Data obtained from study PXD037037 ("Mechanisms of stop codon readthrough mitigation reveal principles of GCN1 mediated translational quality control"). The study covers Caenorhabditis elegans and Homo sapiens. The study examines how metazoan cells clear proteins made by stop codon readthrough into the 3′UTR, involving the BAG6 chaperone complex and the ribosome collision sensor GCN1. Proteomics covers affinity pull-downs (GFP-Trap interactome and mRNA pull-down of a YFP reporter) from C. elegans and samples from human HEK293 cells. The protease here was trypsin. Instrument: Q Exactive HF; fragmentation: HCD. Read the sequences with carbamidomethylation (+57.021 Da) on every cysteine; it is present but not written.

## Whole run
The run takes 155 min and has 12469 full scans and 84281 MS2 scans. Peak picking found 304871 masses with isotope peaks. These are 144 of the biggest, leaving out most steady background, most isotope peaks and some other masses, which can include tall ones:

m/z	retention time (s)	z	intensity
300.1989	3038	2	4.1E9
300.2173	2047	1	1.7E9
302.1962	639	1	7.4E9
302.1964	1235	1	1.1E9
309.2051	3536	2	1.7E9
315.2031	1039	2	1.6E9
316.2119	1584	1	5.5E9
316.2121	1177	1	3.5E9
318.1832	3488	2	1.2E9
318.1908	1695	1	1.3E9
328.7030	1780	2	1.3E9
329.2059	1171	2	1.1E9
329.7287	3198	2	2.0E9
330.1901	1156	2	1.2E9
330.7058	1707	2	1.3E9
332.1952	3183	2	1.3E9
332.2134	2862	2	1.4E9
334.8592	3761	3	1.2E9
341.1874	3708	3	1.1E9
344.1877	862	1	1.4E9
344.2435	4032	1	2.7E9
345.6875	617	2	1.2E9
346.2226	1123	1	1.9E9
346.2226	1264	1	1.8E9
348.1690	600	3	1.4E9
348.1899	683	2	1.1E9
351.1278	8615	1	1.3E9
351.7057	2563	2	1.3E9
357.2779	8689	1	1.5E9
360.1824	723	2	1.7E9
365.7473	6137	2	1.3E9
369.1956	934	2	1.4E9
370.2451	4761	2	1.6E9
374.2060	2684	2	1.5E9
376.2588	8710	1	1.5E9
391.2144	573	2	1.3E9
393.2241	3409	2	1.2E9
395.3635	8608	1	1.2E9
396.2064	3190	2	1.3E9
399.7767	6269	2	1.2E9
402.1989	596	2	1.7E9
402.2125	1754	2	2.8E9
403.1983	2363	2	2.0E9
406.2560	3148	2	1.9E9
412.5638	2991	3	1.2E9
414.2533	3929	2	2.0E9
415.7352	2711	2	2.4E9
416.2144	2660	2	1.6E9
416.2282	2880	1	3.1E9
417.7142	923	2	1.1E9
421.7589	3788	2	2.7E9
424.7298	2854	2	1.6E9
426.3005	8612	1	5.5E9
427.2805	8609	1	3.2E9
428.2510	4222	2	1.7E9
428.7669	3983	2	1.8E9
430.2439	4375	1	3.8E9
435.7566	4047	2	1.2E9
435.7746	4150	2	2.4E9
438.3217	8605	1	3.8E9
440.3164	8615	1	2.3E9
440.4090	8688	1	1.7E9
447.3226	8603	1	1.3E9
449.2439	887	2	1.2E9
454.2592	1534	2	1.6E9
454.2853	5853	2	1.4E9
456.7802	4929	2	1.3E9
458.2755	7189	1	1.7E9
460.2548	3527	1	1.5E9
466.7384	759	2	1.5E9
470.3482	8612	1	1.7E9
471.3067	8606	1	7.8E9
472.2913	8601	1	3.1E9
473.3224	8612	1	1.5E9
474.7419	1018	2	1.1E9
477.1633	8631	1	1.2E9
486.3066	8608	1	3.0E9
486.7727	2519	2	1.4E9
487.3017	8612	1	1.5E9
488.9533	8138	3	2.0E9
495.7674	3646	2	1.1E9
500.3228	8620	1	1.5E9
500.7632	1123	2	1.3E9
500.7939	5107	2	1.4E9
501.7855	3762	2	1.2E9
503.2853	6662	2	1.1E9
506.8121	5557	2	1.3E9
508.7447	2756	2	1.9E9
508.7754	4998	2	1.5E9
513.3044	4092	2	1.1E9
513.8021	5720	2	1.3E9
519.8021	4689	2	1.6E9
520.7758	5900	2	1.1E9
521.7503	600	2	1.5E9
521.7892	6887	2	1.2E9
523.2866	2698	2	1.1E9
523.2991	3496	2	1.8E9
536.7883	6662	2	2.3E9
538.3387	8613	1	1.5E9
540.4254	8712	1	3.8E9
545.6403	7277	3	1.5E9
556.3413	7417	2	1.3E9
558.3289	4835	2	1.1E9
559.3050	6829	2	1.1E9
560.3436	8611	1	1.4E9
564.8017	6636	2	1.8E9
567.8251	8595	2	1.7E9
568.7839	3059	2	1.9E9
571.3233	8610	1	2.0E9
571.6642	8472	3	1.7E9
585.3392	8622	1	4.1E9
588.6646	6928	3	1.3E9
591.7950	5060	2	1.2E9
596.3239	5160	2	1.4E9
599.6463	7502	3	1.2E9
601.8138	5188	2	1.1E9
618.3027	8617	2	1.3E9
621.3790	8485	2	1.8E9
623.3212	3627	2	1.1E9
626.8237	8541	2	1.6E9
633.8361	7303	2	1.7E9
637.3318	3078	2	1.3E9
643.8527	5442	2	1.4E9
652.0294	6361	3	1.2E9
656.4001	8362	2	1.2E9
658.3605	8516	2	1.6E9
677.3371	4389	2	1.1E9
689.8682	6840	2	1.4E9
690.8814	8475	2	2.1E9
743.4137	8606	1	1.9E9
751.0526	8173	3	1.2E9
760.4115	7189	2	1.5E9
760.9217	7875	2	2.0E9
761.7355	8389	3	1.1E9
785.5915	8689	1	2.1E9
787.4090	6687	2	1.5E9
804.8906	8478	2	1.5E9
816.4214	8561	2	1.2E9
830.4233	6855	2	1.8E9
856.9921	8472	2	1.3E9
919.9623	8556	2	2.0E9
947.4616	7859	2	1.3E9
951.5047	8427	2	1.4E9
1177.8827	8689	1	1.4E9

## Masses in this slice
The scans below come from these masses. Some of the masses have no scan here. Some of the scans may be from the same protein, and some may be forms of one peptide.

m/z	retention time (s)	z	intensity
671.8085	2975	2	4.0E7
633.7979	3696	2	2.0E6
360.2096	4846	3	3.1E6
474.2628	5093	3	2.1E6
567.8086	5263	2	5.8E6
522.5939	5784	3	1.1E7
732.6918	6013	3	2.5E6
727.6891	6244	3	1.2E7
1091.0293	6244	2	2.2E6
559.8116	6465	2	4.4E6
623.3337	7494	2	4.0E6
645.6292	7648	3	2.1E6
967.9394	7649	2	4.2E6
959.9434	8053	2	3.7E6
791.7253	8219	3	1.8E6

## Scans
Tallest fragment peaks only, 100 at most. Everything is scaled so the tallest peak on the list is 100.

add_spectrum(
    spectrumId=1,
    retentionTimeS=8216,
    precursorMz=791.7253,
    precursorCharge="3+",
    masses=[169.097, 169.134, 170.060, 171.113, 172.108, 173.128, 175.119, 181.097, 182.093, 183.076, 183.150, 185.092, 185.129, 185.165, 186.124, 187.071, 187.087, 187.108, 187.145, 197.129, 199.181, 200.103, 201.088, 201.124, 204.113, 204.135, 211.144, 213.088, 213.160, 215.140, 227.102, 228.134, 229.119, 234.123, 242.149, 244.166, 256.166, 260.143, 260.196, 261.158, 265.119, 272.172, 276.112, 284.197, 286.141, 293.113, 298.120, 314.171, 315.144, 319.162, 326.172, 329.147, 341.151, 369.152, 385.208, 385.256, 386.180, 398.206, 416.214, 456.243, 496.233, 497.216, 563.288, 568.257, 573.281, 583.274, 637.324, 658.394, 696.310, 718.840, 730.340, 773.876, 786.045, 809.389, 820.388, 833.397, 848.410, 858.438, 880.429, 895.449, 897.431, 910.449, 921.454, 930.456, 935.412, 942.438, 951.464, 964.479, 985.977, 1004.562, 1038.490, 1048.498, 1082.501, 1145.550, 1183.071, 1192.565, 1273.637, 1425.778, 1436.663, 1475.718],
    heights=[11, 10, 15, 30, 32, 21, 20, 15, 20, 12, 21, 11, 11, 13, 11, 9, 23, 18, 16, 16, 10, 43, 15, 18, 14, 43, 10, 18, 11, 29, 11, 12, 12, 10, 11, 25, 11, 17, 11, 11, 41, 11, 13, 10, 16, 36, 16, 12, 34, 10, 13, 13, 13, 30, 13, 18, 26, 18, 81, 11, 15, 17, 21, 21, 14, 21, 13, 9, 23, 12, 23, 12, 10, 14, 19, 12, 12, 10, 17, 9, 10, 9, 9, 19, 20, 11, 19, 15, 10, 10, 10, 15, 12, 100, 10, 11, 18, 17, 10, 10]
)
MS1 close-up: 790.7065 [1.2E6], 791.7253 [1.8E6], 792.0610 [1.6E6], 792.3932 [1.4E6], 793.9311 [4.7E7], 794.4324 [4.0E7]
Annotation:
204.135: y2 +GK
319.162: y3 +D
416.214: y4 +P
563.288: y5 +F
820.388: y7 +EQ
935.412: y8 +D
1048.498: y9 +I
1145.550: y10 +P
573.281: y10++
1273.637: y11 +K
637.324: y11++
1475.718: y13 +AM
773.876: y14++ +A
930.456: y17++ +AEI
200.103: b2 +QA
386.180: b3 +W
186.124: y2-H2O
187.108: y2-NH3
398.206: y4-H2O
921.454: y17-H2O++
985.977: y18-NH3++
182.093: b2-H2O
183.076: b2-NH3
369.152: b3-NH3
496.233: b4-H2O
497.216: b4-NH3
568.257: b5-NH3
696.310: b6-H2O
809.389: b7-H2O
880.429: b8-H2O
951.464: b9-H2O
1082.501: b10-H2O
833.397: b15-NH3++
897.431: b16-NH3++
172.108: a2
786.045: precursor-NH3+++
183.150: internal PI-CO
185.092: internal PD-CO
185.129: internal IA
201.088: internal AE
201.124: internal ID-CO
211.144: internal PI
213.088: internal PD
229.119: internal ID
256.166: internal IAA
260.143: internal MK
314.171: internal AEI
315.144: internal WQ
326.172: internal PID
329.147: internal QAE
385.208: internal AEIA
583.274: internal PIDEQ
730.340: internal PIDEQF
First choice: QAWQAEIAAMKPIDEQFPDGK - confident
Protein: Methionine aminopeptidase 2 (map-2, H1UBK1)

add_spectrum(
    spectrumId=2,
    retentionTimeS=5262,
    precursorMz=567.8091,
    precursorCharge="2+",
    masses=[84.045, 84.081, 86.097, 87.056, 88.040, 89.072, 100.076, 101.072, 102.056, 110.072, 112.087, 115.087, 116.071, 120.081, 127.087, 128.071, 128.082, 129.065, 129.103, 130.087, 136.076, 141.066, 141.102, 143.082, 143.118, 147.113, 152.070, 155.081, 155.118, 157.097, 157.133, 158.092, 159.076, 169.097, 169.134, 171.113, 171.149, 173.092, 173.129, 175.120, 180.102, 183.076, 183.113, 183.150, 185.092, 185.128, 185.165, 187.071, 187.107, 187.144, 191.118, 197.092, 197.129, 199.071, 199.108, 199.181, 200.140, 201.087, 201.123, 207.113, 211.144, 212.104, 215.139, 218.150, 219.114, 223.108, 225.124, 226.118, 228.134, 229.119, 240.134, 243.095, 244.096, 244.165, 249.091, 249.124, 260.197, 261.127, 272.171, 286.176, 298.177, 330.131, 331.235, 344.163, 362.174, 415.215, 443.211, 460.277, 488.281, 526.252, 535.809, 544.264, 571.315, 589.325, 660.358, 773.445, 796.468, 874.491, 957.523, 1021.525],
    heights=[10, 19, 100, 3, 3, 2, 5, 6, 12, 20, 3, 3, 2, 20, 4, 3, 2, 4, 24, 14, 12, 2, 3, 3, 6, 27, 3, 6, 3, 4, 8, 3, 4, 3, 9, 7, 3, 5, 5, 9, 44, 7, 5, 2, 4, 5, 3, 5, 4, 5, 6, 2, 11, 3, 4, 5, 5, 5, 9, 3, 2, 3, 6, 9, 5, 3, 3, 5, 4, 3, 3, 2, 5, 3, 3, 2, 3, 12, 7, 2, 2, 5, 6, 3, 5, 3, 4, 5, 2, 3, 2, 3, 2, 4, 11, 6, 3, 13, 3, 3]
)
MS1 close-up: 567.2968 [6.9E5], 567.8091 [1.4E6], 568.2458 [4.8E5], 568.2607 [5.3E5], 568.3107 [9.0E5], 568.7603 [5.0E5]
Annotation:
147.113: y1 +K
218.150: y2 +A
331.235: y3 +L
460.277: y4 +E
589.325: y5 +E
660.358: y6 +A
773.445: y7 +L
874.491: y8 +T
1021.525: y9 +M[Oxidation]
261.127: b2 +IM[Oxidation]
362.174: b3 +T
129.103: y1-H2O
130.087: y1-NH3
200.140: y2-H2O
201.123: y2-NH3
571.315: y5-H2O
957.523: y9-CH4SO
197.129: b2-CH4SO
298.177: b3-CH4SO
344.163: b3-H2O
535.809: precursor-CH4SO++
286.176: internal TLA
330.131: internal AEE
443.211: internal LAEE
84.045: imm. E-H2O
84.081: imm. K-NH3
86.097: imm. L/I
102.056: imm. E
First choice: IM[Oxidation]TLAEELAK - confident
Protein: Mannosyl-oligosaccharide 1,2-alpha-mannosidase mans-2 (mans-2, Q18788)

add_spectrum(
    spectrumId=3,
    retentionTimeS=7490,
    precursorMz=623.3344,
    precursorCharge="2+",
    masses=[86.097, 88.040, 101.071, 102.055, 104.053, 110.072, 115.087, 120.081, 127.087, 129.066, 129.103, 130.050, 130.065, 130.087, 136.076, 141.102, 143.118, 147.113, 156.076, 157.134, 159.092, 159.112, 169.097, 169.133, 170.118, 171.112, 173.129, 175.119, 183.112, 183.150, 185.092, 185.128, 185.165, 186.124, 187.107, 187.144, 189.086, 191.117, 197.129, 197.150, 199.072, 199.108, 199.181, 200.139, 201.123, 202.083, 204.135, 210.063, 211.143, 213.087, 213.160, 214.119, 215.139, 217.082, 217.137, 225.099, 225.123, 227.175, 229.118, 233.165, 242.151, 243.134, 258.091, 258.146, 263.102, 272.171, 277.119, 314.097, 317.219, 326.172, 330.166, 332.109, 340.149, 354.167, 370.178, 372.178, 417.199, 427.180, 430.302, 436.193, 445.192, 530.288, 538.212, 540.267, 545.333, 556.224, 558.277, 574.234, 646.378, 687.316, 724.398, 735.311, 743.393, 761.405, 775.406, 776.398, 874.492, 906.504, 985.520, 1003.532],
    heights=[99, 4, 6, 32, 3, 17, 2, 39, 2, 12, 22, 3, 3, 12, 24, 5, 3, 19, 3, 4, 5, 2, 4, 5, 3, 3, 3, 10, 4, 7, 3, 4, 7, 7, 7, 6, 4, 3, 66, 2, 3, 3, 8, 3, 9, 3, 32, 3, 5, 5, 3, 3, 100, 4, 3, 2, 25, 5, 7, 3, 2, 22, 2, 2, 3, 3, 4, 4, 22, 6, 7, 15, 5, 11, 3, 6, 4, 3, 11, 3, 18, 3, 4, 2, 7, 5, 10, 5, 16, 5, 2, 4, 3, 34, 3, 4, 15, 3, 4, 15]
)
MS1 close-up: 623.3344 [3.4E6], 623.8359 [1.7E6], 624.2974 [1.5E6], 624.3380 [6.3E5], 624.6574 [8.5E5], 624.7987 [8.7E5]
Annotation:
147.113: y1 +K
204.135: y2 +G
317.219: y3 +L
430.302: y4 +L
545.333: y5 +D
646.378: y6 +T
761.405: y7 +D
874.492: y8 +I
1003.532: y9 +E
243.134: b2 +EI
372.178: b3 +E
129.103: y1-H2O
130.087: y1-NH3
186.124: y2-H2O
187.107: y2-NH3
743.393: y7-H2O
985.520: y9-H2O
225.123: b2-H2O
354.167: b3-H2O
102.055: a1
215.139: a2
143.118: internal LG-CO
171.112: internal LG
189.086: internal DT-CO
199.072: internal DT-H2O
199.181: internal LL-CO
201.123: internal ID-CO
217.082: internal DT
227.175: internal LL
229.118: internal ID
314.097: internal DTD-H2O
330.166: internal IDT
332.109: internal DTD
445.192: internal IDTD
86.097: imm. L/I
88.040: imm. D
First choice: EIEIDTDLLGK - confident
Protein: Putative polypeptide N-acetylgalactosaminyltransferase 11 (gly-11, Q7K755)

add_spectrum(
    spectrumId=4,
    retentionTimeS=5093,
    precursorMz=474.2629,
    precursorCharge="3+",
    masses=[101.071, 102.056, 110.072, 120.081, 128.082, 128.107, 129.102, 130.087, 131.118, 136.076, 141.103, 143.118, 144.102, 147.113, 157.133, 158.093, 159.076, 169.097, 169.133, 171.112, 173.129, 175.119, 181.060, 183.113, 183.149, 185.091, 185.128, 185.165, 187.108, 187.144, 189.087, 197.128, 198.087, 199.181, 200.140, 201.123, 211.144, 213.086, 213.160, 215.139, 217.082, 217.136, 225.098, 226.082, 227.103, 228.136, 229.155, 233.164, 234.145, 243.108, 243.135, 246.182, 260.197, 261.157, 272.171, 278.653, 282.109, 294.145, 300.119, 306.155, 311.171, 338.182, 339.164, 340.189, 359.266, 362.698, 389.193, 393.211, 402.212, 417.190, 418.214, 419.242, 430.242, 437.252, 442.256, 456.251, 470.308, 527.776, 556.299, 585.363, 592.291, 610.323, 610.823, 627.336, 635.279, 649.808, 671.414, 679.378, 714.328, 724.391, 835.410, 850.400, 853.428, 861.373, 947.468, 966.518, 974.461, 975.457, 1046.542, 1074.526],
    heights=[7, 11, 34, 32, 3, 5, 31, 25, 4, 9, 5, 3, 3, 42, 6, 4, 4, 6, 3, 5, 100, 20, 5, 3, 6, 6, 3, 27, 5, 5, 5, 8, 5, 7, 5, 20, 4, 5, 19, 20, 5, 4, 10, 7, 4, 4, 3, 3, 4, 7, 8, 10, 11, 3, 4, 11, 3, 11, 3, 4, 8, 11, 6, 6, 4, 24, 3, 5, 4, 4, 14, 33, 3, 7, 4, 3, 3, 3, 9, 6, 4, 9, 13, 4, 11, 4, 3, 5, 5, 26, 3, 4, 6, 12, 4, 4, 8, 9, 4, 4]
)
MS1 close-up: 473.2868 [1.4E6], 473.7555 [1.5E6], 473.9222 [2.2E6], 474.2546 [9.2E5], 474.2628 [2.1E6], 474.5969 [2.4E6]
Annotation:
175.119: y1 +R
419.242: y3 +PF
556.299: y4 +H
278.653: y4++
627.336: y5 +A
724.391: y6 +P
362.698: y6++
853.428: y7 +E
966.518: y8 +I
243.108: b2 +QN
158.093: y1-NH3
402.212: y3-NH3
835.410: y7-H2O
418.214: y7-H2O++
225.098: b2-H2O
226.082: b2-NH3
338.182: b3-H2O
339.164: b3-NH3
437.252: b4-H2O
679.378: b6-H2O
101.071: a1
306.155: internal PAH
340.189: internal IEP
102.056: imm. E
110.072: imm. H
120.081: imm. F
First choice: QNIVIEPAHPFR - confident
Protein: MARVEL domain-containing protein (drr-1, O02268)

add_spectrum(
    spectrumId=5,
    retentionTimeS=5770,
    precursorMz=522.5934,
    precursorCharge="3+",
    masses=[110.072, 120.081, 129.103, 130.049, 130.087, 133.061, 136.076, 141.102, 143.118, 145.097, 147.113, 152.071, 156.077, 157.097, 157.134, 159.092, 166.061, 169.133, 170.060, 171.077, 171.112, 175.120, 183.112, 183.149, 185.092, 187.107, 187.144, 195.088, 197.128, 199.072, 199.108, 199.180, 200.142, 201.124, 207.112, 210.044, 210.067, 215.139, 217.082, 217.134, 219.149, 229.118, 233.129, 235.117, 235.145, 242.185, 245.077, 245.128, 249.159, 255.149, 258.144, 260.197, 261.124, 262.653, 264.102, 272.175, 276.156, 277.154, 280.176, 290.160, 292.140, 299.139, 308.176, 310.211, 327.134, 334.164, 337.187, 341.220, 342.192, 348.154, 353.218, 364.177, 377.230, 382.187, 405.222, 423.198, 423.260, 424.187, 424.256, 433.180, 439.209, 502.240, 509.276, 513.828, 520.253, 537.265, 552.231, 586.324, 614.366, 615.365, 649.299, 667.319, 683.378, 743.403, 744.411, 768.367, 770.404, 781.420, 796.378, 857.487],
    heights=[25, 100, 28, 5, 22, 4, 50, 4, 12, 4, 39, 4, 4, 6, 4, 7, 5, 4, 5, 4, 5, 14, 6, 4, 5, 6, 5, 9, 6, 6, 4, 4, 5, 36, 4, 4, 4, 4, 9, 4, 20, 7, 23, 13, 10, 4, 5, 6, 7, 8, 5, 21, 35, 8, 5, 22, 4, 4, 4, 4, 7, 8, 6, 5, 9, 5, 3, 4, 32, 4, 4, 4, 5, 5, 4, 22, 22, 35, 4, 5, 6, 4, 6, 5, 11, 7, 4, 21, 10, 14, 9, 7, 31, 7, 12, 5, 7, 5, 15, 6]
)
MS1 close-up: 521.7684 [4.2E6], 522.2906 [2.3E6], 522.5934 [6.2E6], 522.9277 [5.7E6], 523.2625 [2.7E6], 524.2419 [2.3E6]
Annotation:
147.113: y1 +K
260.197: y2 +L
423.260: y3 +Y
586.324: y4 +Y
683.378: y5 +P
342.192: y5++
770.404: y6 +S
245.128: b2 +FP
382.187: b3 +H
439.209: b4 +G
667.319: b6 +ID
334.164: b6++
129.103: y1-H2O
130.087: y1-NH3
242.185: y2-H2O
364.177: b3-H2O
217.134: a2
292.140: internal PHG
348.154: internal SPY
405.222: internal PHGI
423.198: internal HGID
424.187: internal PYY
520.253: internal PHGID
110.072: imm. H
120.081: imm. F
136.076: imm. Y
First choice: FPHGIDESPYYLK - confident
Protein: Methionine aminopeptidase 2 (map-2, H1UBK1)

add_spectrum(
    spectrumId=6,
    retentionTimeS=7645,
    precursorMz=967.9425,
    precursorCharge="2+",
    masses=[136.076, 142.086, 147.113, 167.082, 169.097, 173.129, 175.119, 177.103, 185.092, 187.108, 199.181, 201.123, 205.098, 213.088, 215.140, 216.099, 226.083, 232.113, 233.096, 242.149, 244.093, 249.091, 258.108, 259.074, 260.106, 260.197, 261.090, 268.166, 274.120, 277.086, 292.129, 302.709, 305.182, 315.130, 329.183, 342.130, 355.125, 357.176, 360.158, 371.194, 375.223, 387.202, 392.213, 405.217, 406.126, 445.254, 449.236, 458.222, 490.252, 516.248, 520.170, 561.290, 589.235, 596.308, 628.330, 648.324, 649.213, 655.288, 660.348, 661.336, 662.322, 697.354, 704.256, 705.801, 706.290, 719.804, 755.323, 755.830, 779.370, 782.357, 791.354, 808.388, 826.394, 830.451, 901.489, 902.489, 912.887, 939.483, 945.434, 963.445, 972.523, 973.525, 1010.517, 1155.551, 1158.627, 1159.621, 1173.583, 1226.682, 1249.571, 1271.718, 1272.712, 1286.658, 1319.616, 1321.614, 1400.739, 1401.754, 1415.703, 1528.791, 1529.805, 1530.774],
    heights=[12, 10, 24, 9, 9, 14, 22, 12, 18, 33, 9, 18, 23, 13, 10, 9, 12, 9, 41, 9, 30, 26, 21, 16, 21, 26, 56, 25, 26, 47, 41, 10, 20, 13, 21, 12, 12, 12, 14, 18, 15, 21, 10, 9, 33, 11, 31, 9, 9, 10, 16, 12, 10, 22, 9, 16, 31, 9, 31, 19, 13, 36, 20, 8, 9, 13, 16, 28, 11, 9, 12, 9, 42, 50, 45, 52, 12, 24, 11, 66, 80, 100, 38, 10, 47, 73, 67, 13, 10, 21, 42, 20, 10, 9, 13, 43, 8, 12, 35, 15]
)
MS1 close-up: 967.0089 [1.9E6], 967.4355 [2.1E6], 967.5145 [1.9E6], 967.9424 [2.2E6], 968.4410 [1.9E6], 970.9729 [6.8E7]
Annotation:
147.113: y1 +K
305.182: y3 +TG
392.213: y4 +S
449.236: y5 +G
596.308: y6 +F
697.354: y7 +T
826.394: y8 +E
939.483: y9 +I
1010.517: y10 +A
1173.583: y11 +Y
1286.658: y12 +I
1415.703: y13 +E
277.086: b2 +M[Oxidation]E
406.126: b3 +E
520.170: b4 +N
649.213: b5 +E
187.108: y2-NH3
808.388: y8-H2O
213.088: b2-CH4SO
259.074: b2-H2O
342.130: b3-CH4SO
249.091: a2
274.120: internal FGS-H2O
292.129: internal FGS
357.176: internal NEI
136.076: imm. Y
First choice: M[Oxidation]EENEIYAIETFGSTGK - confident
Protein: Methionine aminopeptidase 2 (map-2, H1UBK1) (or a close relative)

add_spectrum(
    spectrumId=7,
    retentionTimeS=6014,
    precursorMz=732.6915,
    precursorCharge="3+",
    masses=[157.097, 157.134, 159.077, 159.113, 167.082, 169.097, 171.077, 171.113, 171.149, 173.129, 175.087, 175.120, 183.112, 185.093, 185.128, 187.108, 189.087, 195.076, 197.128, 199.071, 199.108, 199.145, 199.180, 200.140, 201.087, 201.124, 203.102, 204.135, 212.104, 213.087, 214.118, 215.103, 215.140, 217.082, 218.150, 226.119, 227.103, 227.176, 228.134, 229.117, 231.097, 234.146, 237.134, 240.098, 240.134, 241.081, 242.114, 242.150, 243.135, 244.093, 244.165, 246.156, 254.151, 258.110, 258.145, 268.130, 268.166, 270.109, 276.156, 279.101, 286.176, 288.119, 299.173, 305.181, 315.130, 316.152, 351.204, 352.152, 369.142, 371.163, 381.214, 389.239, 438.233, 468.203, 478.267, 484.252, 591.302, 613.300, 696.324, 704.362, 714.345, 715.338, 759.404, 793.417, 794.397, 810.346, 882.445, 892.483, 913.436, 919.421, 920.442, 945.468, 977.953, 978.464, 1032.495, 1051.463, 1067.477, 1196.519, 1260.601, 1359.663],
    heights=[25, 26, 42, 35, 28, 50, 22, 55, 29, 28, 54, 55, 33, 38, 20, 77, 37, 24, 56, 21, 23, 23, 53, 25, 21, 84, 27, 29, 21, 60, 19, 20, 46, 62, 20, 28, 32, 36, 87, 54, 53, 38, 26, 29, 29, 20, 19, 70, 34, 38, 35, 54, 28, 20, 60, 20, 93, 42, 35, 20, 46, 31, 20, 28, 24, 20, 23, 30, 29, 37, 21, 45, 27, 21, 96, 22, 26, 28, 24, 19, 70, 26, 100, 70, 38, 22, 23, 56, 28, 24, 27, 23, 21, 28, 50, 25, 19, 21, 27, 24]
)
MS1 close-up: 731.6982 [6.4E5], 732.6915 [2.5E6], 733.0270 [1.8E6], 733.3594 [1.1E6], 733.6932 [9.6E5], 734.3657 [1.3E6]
Annotation:
276.156: y2 +EK
389.239: y3 +I
591.302: y4 +W[Oxidation]
759.404: y6 +PA
945.468: y8 +GE
1032.495: y9 +S
1260.601: y11 +DI
1359.663: y12 +V
913.436: y17++
977.953: y18++ +E
242.150: b3 +AAV
613.300: b7
1051.463: b11
258.145: y2-H2O
468.203: b5-NH3
919.421: b10-NH3
First choice: AAVENGASHVDISGEPAW[Oxidation]IEK - probable; or AAVENGASHVDISGEP[Oxidation]AWIEK - unlikely
The peaks do not settle the modification site.
Protein: Lipid droplet localized protein (ldp-1, Q9GZE9)

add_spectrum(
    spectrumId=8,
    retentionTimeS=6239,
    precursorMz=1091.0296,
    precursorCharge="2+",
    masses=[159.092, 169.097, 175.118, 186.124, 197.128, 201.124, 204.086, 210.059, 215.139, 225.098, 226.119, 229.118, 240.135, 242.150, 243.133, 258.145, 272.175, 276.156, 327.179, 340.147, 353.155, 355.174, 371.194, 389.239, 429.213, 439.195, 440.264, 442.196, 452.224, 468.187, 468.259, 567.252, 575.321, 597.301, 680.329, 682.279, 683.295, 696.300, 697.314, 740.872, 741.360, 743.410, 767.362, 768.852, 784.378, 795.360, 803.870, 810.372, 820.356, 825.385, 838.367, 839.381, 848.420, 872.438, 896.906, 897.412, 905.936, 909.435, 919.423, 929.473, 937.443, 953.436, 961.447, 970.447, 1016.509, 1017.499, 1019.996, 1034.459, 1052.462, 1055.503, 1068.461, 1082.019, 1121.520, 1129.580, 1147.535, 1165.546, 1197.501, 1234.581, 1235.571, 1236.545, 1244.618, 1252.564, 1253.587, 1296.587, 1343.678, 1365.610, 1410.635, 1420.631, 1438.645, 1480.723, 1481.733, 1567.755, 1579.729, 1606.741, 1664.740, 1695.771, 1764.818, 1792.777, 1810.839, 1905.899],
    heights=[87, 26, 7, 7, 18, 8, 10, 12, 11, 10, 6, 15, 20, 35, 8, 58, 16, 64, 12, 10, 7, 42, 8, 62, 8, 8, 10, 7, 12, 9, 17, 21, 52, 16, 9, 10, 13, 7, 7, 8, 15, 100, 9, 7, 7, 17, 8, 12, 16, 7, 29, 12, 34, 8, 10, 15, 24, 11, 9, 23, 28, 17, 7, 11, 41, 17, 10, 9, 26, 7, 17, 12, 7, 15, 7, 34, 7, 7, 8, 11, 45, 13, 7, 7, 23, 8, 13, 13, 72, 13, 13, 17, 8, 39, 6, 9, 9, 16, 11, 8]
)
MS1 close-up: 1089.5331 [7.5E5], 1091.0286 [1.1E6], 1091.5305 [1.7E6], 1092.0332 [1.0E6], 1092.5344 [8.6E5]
Relative to scan 7, this peptide measures about 15.01 Da lighter. The peaks in common include that scan's b3, y2 and y3. Shifted by that mass, divided by the ion's charge: scan 7's y17++ to 905.936, y18++ to 970.447.
Annotation:
276.156: y2 +EK
389.239: y3 +I
575.321: y4 +W
743.410: y6 +PA
872.438: y7 +E
929.473: y8 +G
1016.509: y9 +S
1129.580: y10 +I
1244.618: y11 +D
1343.678: y12 +V
1480.723: y13 +H
740.872: y13++
1567.755: y14 +S
784.378: y14++
848.420: y16++ +GA
1810.839: y17 +N[Deamidated]
905.936: y17++
970.447: y18++ +E
1019.996: y19++ +V
1055.503: y20++ +A
242.150: b3 +AAV
371.194: b4 +E
838.367: b9
937.443: b10 +V
1052.462: b11 +D
1165.546: b12 +I
1252.564: b13 +S
1438.645: b15 +GE
1606.741: b17 +PA
803.870: b17++
896.906: b18++ +W
1905.899: b19 +I
953.436: b19++
258.145: y2-H2O
897.412: y17-NH3++
961.447: y18-H2O++
683.295: b8-H2O
820.356: b9-H2O
919.423: b10-H2O
1034.459: b11-H2O
1147.535: b12-H2O
1234.581: b13-H2O
1235.571: b13-NH3
1420.631: b15-H2O
795.360: b17-NH3++
810.372: a9
909.435: a10
1082.019: precursor-H2O++
169.097: internal PA
201.124: internal IS
215.139: internal IE-CO
225.098: internal SH
229.118: internal VE
243.133: internal IE
353.155: internal GASH
355.174: internal PAW
429.213: internal WIE
439.195: internal SHVD
468.259: internal PAWI
597.301: internal PAWIE
159.092: imm. W
1481.733: y13 iso1
First choice: AAVEN[Deamidated]GASHVDISGEPAWIEK - confident
Protein: Lipid droplet localized protein (ldp-1, Q9GZE9)

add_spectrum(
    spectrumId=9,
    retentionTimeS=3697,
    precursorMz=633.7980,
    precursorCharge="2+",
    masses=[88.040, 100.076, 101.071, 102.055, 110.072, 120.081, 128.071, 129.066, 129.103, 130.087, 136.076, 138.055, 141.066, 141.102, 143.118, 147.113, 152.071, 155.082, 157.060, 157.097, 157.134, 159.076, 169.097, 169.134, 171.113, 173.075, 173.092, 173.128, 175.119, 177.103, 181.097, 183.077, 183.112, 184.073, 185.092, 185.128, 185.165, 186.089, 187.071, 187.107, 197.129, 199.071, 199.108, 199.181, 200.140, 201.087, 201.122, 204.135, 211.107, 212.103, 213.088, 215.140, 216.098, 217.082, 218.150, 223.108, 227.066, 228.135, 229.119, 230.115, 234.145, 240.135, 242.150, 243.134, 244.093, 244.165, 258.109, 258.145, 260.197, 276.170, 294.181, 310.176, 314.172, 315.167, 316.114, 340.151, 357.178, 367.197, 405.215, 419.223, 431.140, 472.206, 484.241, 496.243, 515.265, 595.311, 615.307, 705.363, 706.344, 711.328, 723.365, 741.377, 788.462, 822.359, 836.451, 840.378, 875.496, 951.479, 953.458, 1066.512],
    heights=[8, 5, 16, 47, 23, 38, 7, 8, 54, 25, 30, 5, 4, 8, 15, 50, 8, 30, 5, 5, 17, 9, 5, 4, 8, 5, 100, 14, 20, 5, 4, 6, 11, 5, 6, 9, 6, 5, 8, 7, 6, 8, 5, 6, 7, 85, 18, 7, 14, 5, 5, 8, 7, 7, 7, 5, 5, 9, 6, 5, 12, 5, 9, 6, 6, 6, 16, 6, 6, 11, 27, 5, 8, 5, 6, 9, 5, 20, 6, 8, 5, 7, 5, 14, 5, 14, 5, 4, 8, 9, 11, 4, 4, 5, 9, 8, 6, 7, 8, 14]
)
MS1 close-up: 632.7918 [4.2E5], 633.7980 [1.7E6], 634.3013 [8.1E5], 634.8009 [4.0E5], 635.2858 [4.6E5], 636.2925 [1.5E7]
Annotation:
147.113: y1 +K
310.176: y2 +Y
367.197: y3 +G
496.243: y4 +E
595.311: y5 +V
723.365: y6 +Q
836.451: y7 +L
951.479: y8 +D
1066.512: y9 +D
201.087: b2 +AE
316.114: b3 +D
431.140: b4 +D
129.103: y1-H2O
130.087: y1-NH3
705.363: y6-H2O
706.344: y6-NH3
183.077: b2-H2O
173.092: a2
357.178: internal DLQ
472.206: internal DDLQ
88.040: imm. D
101.071: imm. Q
102.055: imm. E
136.076: imm. Y
First choice: AEDDLQVEGYK - confident
Protein: Putative polypeptide N-acetylgalactosaminyltransferase 11 (gly-11, Q7K755)

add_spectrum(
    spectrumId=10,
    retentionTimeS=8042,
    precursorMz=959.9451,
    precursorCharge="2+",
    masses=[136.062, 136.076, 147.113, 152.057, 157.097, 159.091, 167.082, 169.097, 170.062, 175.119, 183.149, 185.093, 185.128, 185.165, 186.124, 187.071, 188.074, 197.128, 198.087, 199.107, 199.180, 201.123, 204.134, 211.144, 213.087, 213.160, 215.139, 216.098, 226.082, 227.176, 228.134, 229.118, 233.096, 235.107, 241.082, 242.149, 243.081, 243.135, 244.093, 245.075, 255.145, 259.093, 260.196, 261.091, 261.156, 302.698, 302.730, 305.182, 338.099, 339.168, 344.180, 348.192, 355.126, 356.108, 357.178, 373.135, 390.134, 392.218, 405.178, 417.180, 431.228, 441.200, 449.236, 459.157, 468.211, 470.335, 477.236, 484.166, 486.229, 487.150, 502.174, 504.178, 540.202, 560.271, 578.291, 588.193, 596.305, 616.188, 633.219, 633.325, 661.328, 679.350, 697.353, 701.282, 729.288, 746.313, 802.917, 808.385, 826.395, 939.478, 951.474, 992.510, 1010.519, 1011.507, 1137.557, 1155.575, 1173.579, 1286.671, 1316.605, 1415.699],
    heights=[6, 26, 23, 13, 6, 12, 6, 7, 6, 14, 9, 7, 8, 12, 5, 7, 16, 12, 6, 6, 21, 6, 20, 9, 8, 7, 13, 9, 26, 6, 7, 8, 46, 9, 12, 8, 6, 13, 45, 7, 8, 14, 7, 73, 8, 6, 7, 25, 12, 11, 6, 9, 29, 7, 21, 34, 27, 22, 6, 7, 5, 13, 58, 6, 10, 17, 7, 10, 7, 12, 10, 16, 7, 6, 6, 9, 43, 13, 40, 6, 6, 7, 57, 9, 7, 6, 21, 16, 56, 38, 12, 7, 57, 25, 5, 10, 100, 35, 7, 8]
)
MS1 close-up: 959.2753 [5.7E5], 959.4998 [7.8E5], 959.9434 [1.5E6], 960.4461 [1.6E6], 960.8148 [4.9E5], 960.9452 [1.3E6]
Against scan 6, the neutral mass is about 15.99 Da lighter. Shared peaks include scan 6's y6, y7, y8, y9, y10, y11, y12 and y13. Shifted by that mass: scan 6's b2 to 261.091, b3 to 390.134, b4 to 504.178, b5 to 633.219.
Annotation:
147.113: y1 +K
204.134: y2 +G
305.182: y3 +T
392.218: y4 +S
449.236: y5 +G
596.305: y6 +F
697.353: y7 +T
826.395: y8 +E
939.478: y9 +I
1010.519: y10 +A
1173.579: y11 +Y
1286.671: y12 +I
1415.699: y13 +E
261.091: b2 +ME
390.134: b3 +E
504.178: b4 +N
633.219: b5 +E
186.124: y2-H2O
431.228: y5-H2O
578.291: y6-H2O
808.385: y8-H2O
992.510: y10-H2O
1155.575: y11-H2O
243.081: b2-H2O
487.150: b4-NH3
616.188: b5-NH3
233.096: a2
185.128: internal AI
215.139: internal EI-CO
216.098: internal EN-CO
226.082: internal EN-H2O
235.107: internal YA
241.082: internal EE-H2O
243.135: internal EI
244.093: internal EN
259.093: internal EE
339.168: internal NEI-H2O
344.180: internal IET
348.192: internal IYA
355.126: internal EEN-H2O
357.178: internal NEI
373.135: internal EEN
477.236: internal EIYA
136.076: imm. Y
First choice: MEENEIYAIETFGSTGK - confident
Protein: Methionine aminopeptidase 2 (map-2, H1UBK1) (or a close relative)

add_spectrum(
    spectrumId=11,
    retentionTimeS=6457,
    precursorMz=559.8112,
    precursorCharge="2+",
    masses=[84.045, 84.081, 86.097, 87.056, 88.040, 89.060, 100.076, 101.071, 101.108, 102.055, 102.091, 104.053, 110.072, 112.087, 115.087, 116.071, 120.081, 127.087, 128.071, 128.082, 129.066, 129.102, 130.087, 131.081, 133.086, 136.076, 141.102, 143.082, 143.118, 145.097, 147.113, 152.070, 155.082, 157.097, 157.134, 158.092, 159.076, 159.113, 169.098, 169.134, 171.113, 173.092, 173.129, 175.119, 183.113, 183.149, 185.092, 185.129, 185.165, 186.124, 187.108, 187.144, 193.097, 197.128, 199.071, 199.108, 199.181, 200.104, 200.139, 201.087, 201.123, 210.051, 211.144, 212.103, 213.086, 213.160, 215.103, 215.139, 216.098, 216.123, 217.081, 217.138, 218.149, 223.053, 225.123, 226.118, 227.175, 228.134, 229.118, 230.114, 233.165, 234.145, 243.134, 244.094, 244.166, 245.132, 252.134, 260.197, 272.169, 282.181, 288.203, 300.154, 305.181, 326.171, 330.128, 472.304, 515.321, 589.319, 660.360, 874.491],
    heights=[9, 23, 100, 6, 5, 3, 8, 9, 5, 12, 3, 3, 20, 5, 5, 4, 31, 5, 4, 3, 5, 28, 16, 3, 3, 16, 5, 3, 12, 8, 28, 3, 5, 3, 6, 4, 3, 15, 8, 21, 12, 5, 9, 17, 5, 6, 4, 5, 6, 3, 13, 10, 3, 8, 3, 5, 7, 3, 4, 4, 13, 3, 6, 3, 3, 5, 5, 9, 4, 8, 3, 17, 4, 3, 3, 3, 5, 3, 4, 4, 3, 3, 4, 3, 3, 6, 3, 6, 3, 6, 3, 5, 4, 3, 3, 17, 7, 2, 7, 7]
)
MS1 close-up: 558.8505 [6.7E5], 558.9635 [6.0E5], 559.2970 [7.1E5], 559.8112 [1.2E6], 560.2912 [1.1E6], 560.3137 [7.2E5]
Relative to scan 2, the neutral mass is about 16.00 Da lighter. Shared peaks include that scan's y1, y2, y5, y6 and y8. Moved by the same mass: scan 2's b2 to 245.132.
Annotation:
147.113: y1 +K
218.149: y2 +A
589.319: y5 +EEL
660.360: y6 +A
874.491: y8 +TL
245.132: b2 +IM
129.102: y1-H2O
130.087: y1-NH3
200.139: y2-H2O
201.123: y2-NH3
217.138: a2
330.128: internal AEE
84.045: imm. E-H2O
84.081: imm. K-NH3
86.097: imm. L/I
101.108: imm. K
102.055: imm. E
104.053: imm. M
First choice: IMTLAEELAK - probable
Protein: Mannosyl-oligosaccharide 1,2-alpha-mannosidase mans-2 (mans-2, Q18788)

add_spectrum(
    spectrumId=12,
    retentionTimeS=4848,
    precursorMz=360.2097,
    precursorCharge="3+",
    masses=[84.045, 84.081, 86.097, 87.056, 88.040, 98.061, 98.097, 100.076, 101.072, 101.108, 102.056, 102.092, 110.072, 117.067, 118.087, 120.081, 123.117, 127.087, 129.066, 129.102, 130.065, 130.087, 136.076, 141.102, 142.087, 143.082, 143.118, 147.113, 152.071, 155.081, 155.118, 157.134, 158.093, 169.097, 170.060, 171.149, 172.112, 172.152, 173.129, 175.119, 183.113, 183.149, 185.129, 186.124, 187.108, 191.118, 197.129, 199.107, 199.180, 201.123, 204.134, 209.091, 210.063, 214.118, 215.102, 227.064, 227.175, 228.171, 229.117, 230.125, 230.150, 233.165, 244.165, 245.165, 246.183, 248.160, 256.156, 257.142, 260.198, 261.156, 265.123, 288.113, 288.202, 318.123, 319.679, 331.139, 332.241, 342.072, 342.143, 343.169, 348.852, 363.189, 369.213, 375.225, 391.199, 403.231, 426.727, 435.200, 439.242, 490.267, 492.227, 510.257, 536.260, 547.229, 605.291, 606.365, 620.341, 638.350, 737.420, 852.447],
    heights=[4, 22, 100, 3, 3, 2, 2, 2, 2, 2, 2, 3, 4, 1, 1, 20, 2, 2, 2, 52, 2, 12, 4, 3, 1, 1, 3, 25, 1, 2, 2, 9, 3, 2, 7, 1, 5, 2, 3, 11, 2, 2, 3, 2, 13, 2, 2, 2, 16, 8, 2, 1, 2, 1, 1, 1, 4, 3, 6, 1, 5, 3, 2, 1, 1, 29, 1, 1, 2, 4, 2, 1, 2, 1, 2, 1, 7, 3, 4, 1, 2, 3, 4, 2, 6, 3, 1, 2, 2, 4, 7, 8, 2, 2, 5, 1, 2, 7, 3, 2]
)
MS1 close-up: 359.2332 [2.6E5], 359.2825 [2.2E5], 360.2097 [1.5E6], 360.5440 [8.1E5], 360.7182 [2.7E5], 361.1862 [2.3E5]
Annotation:
147.113: y1 +K
248.160: y2 +T
363.189: y3 +D
510.257: y4 +F
638.350: y5 +K
319.679: y5++
737.420: y6 +V
369.213: y6++
852.447: y7 +D
426.727: y7++
227.175: b2 +LL
129.102: y1-H2O
130.087: y1-NH3
230.150: y2-H2O
620.341: y5-H2O
199.180: a2
187.108: internal DV-CO
201.123: internal LD-CO
215.102: internal DV
228.171: internal VK
229.117: internal LD
391.199: internal KFD
490.267: internal DVKF
84.081: imm. K-NH3
86.097: imm. L/I
88.040: imm. D
101.108: imm. K
120.081: imm. F
First choice: LLDVKFDTK - confident
Protein: Long chain fatty acid elongase 1 (elo-1, G5EEE5)

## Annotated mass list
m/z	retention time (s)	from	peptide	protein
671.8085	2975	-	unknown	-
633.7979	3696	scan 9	AEDDLQVEGYK	gly-11
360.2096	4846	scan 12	LLDVKFDTK	elo-1
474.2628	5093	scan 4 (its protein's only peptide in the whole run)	QNIVIEPAHPFR	drr-1 (rests on one peptide)
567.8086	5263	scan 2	IM[Oxidation]TLAEELAK	mans-2
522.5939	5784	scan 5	FPHGIDESPYYLK	map-2
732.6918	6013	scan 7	AAVENGASHVDISGEPAW[Oxidation]IEK (site uncertain)	ldp-1
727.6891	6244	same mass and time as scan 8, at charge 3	AAVEN[Deamidated]GASHVDISGEPAWIEK	ldp-1
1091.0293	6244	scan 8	AAVEN[Deamidated]GASHVDISGEPAWIEK	ldp-1
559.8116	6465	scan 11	IMTLAEELAK	mans-2
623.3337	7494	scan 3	EIEIDTDLLGK	gly-11
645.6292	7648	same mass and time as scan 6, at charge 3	M[Oxidation]EENEIYAIETFGSTGK	map-2 (or a close relative)
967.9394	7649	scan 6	M[Oxidation]EENEIYAIETFGSTGK	map-2 (or a close relative)
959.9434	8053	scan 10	MEENEIYAIETFGSTGK	map-2 (or a close relative)
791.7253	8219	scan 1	QAWQAEIAAMKPIDEQFPDGK	map-2

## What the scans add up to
- Scans 1, 5, 6 and 10: 3 peptides of Methionine aminopeptidase 2 (map-2, H1UBK1). These scans cover residues 94-127 and 343-359 of its 468 residues. 1 of the peptides could also come from a close relative.
- Scans 3 and 9: 2 peptides of Putative polypeptide N-acetylgalactosaminyltransferase 11 (gly-11, Q7K755). These scans cover residues 98-108 and 113-123 of its 605 residues.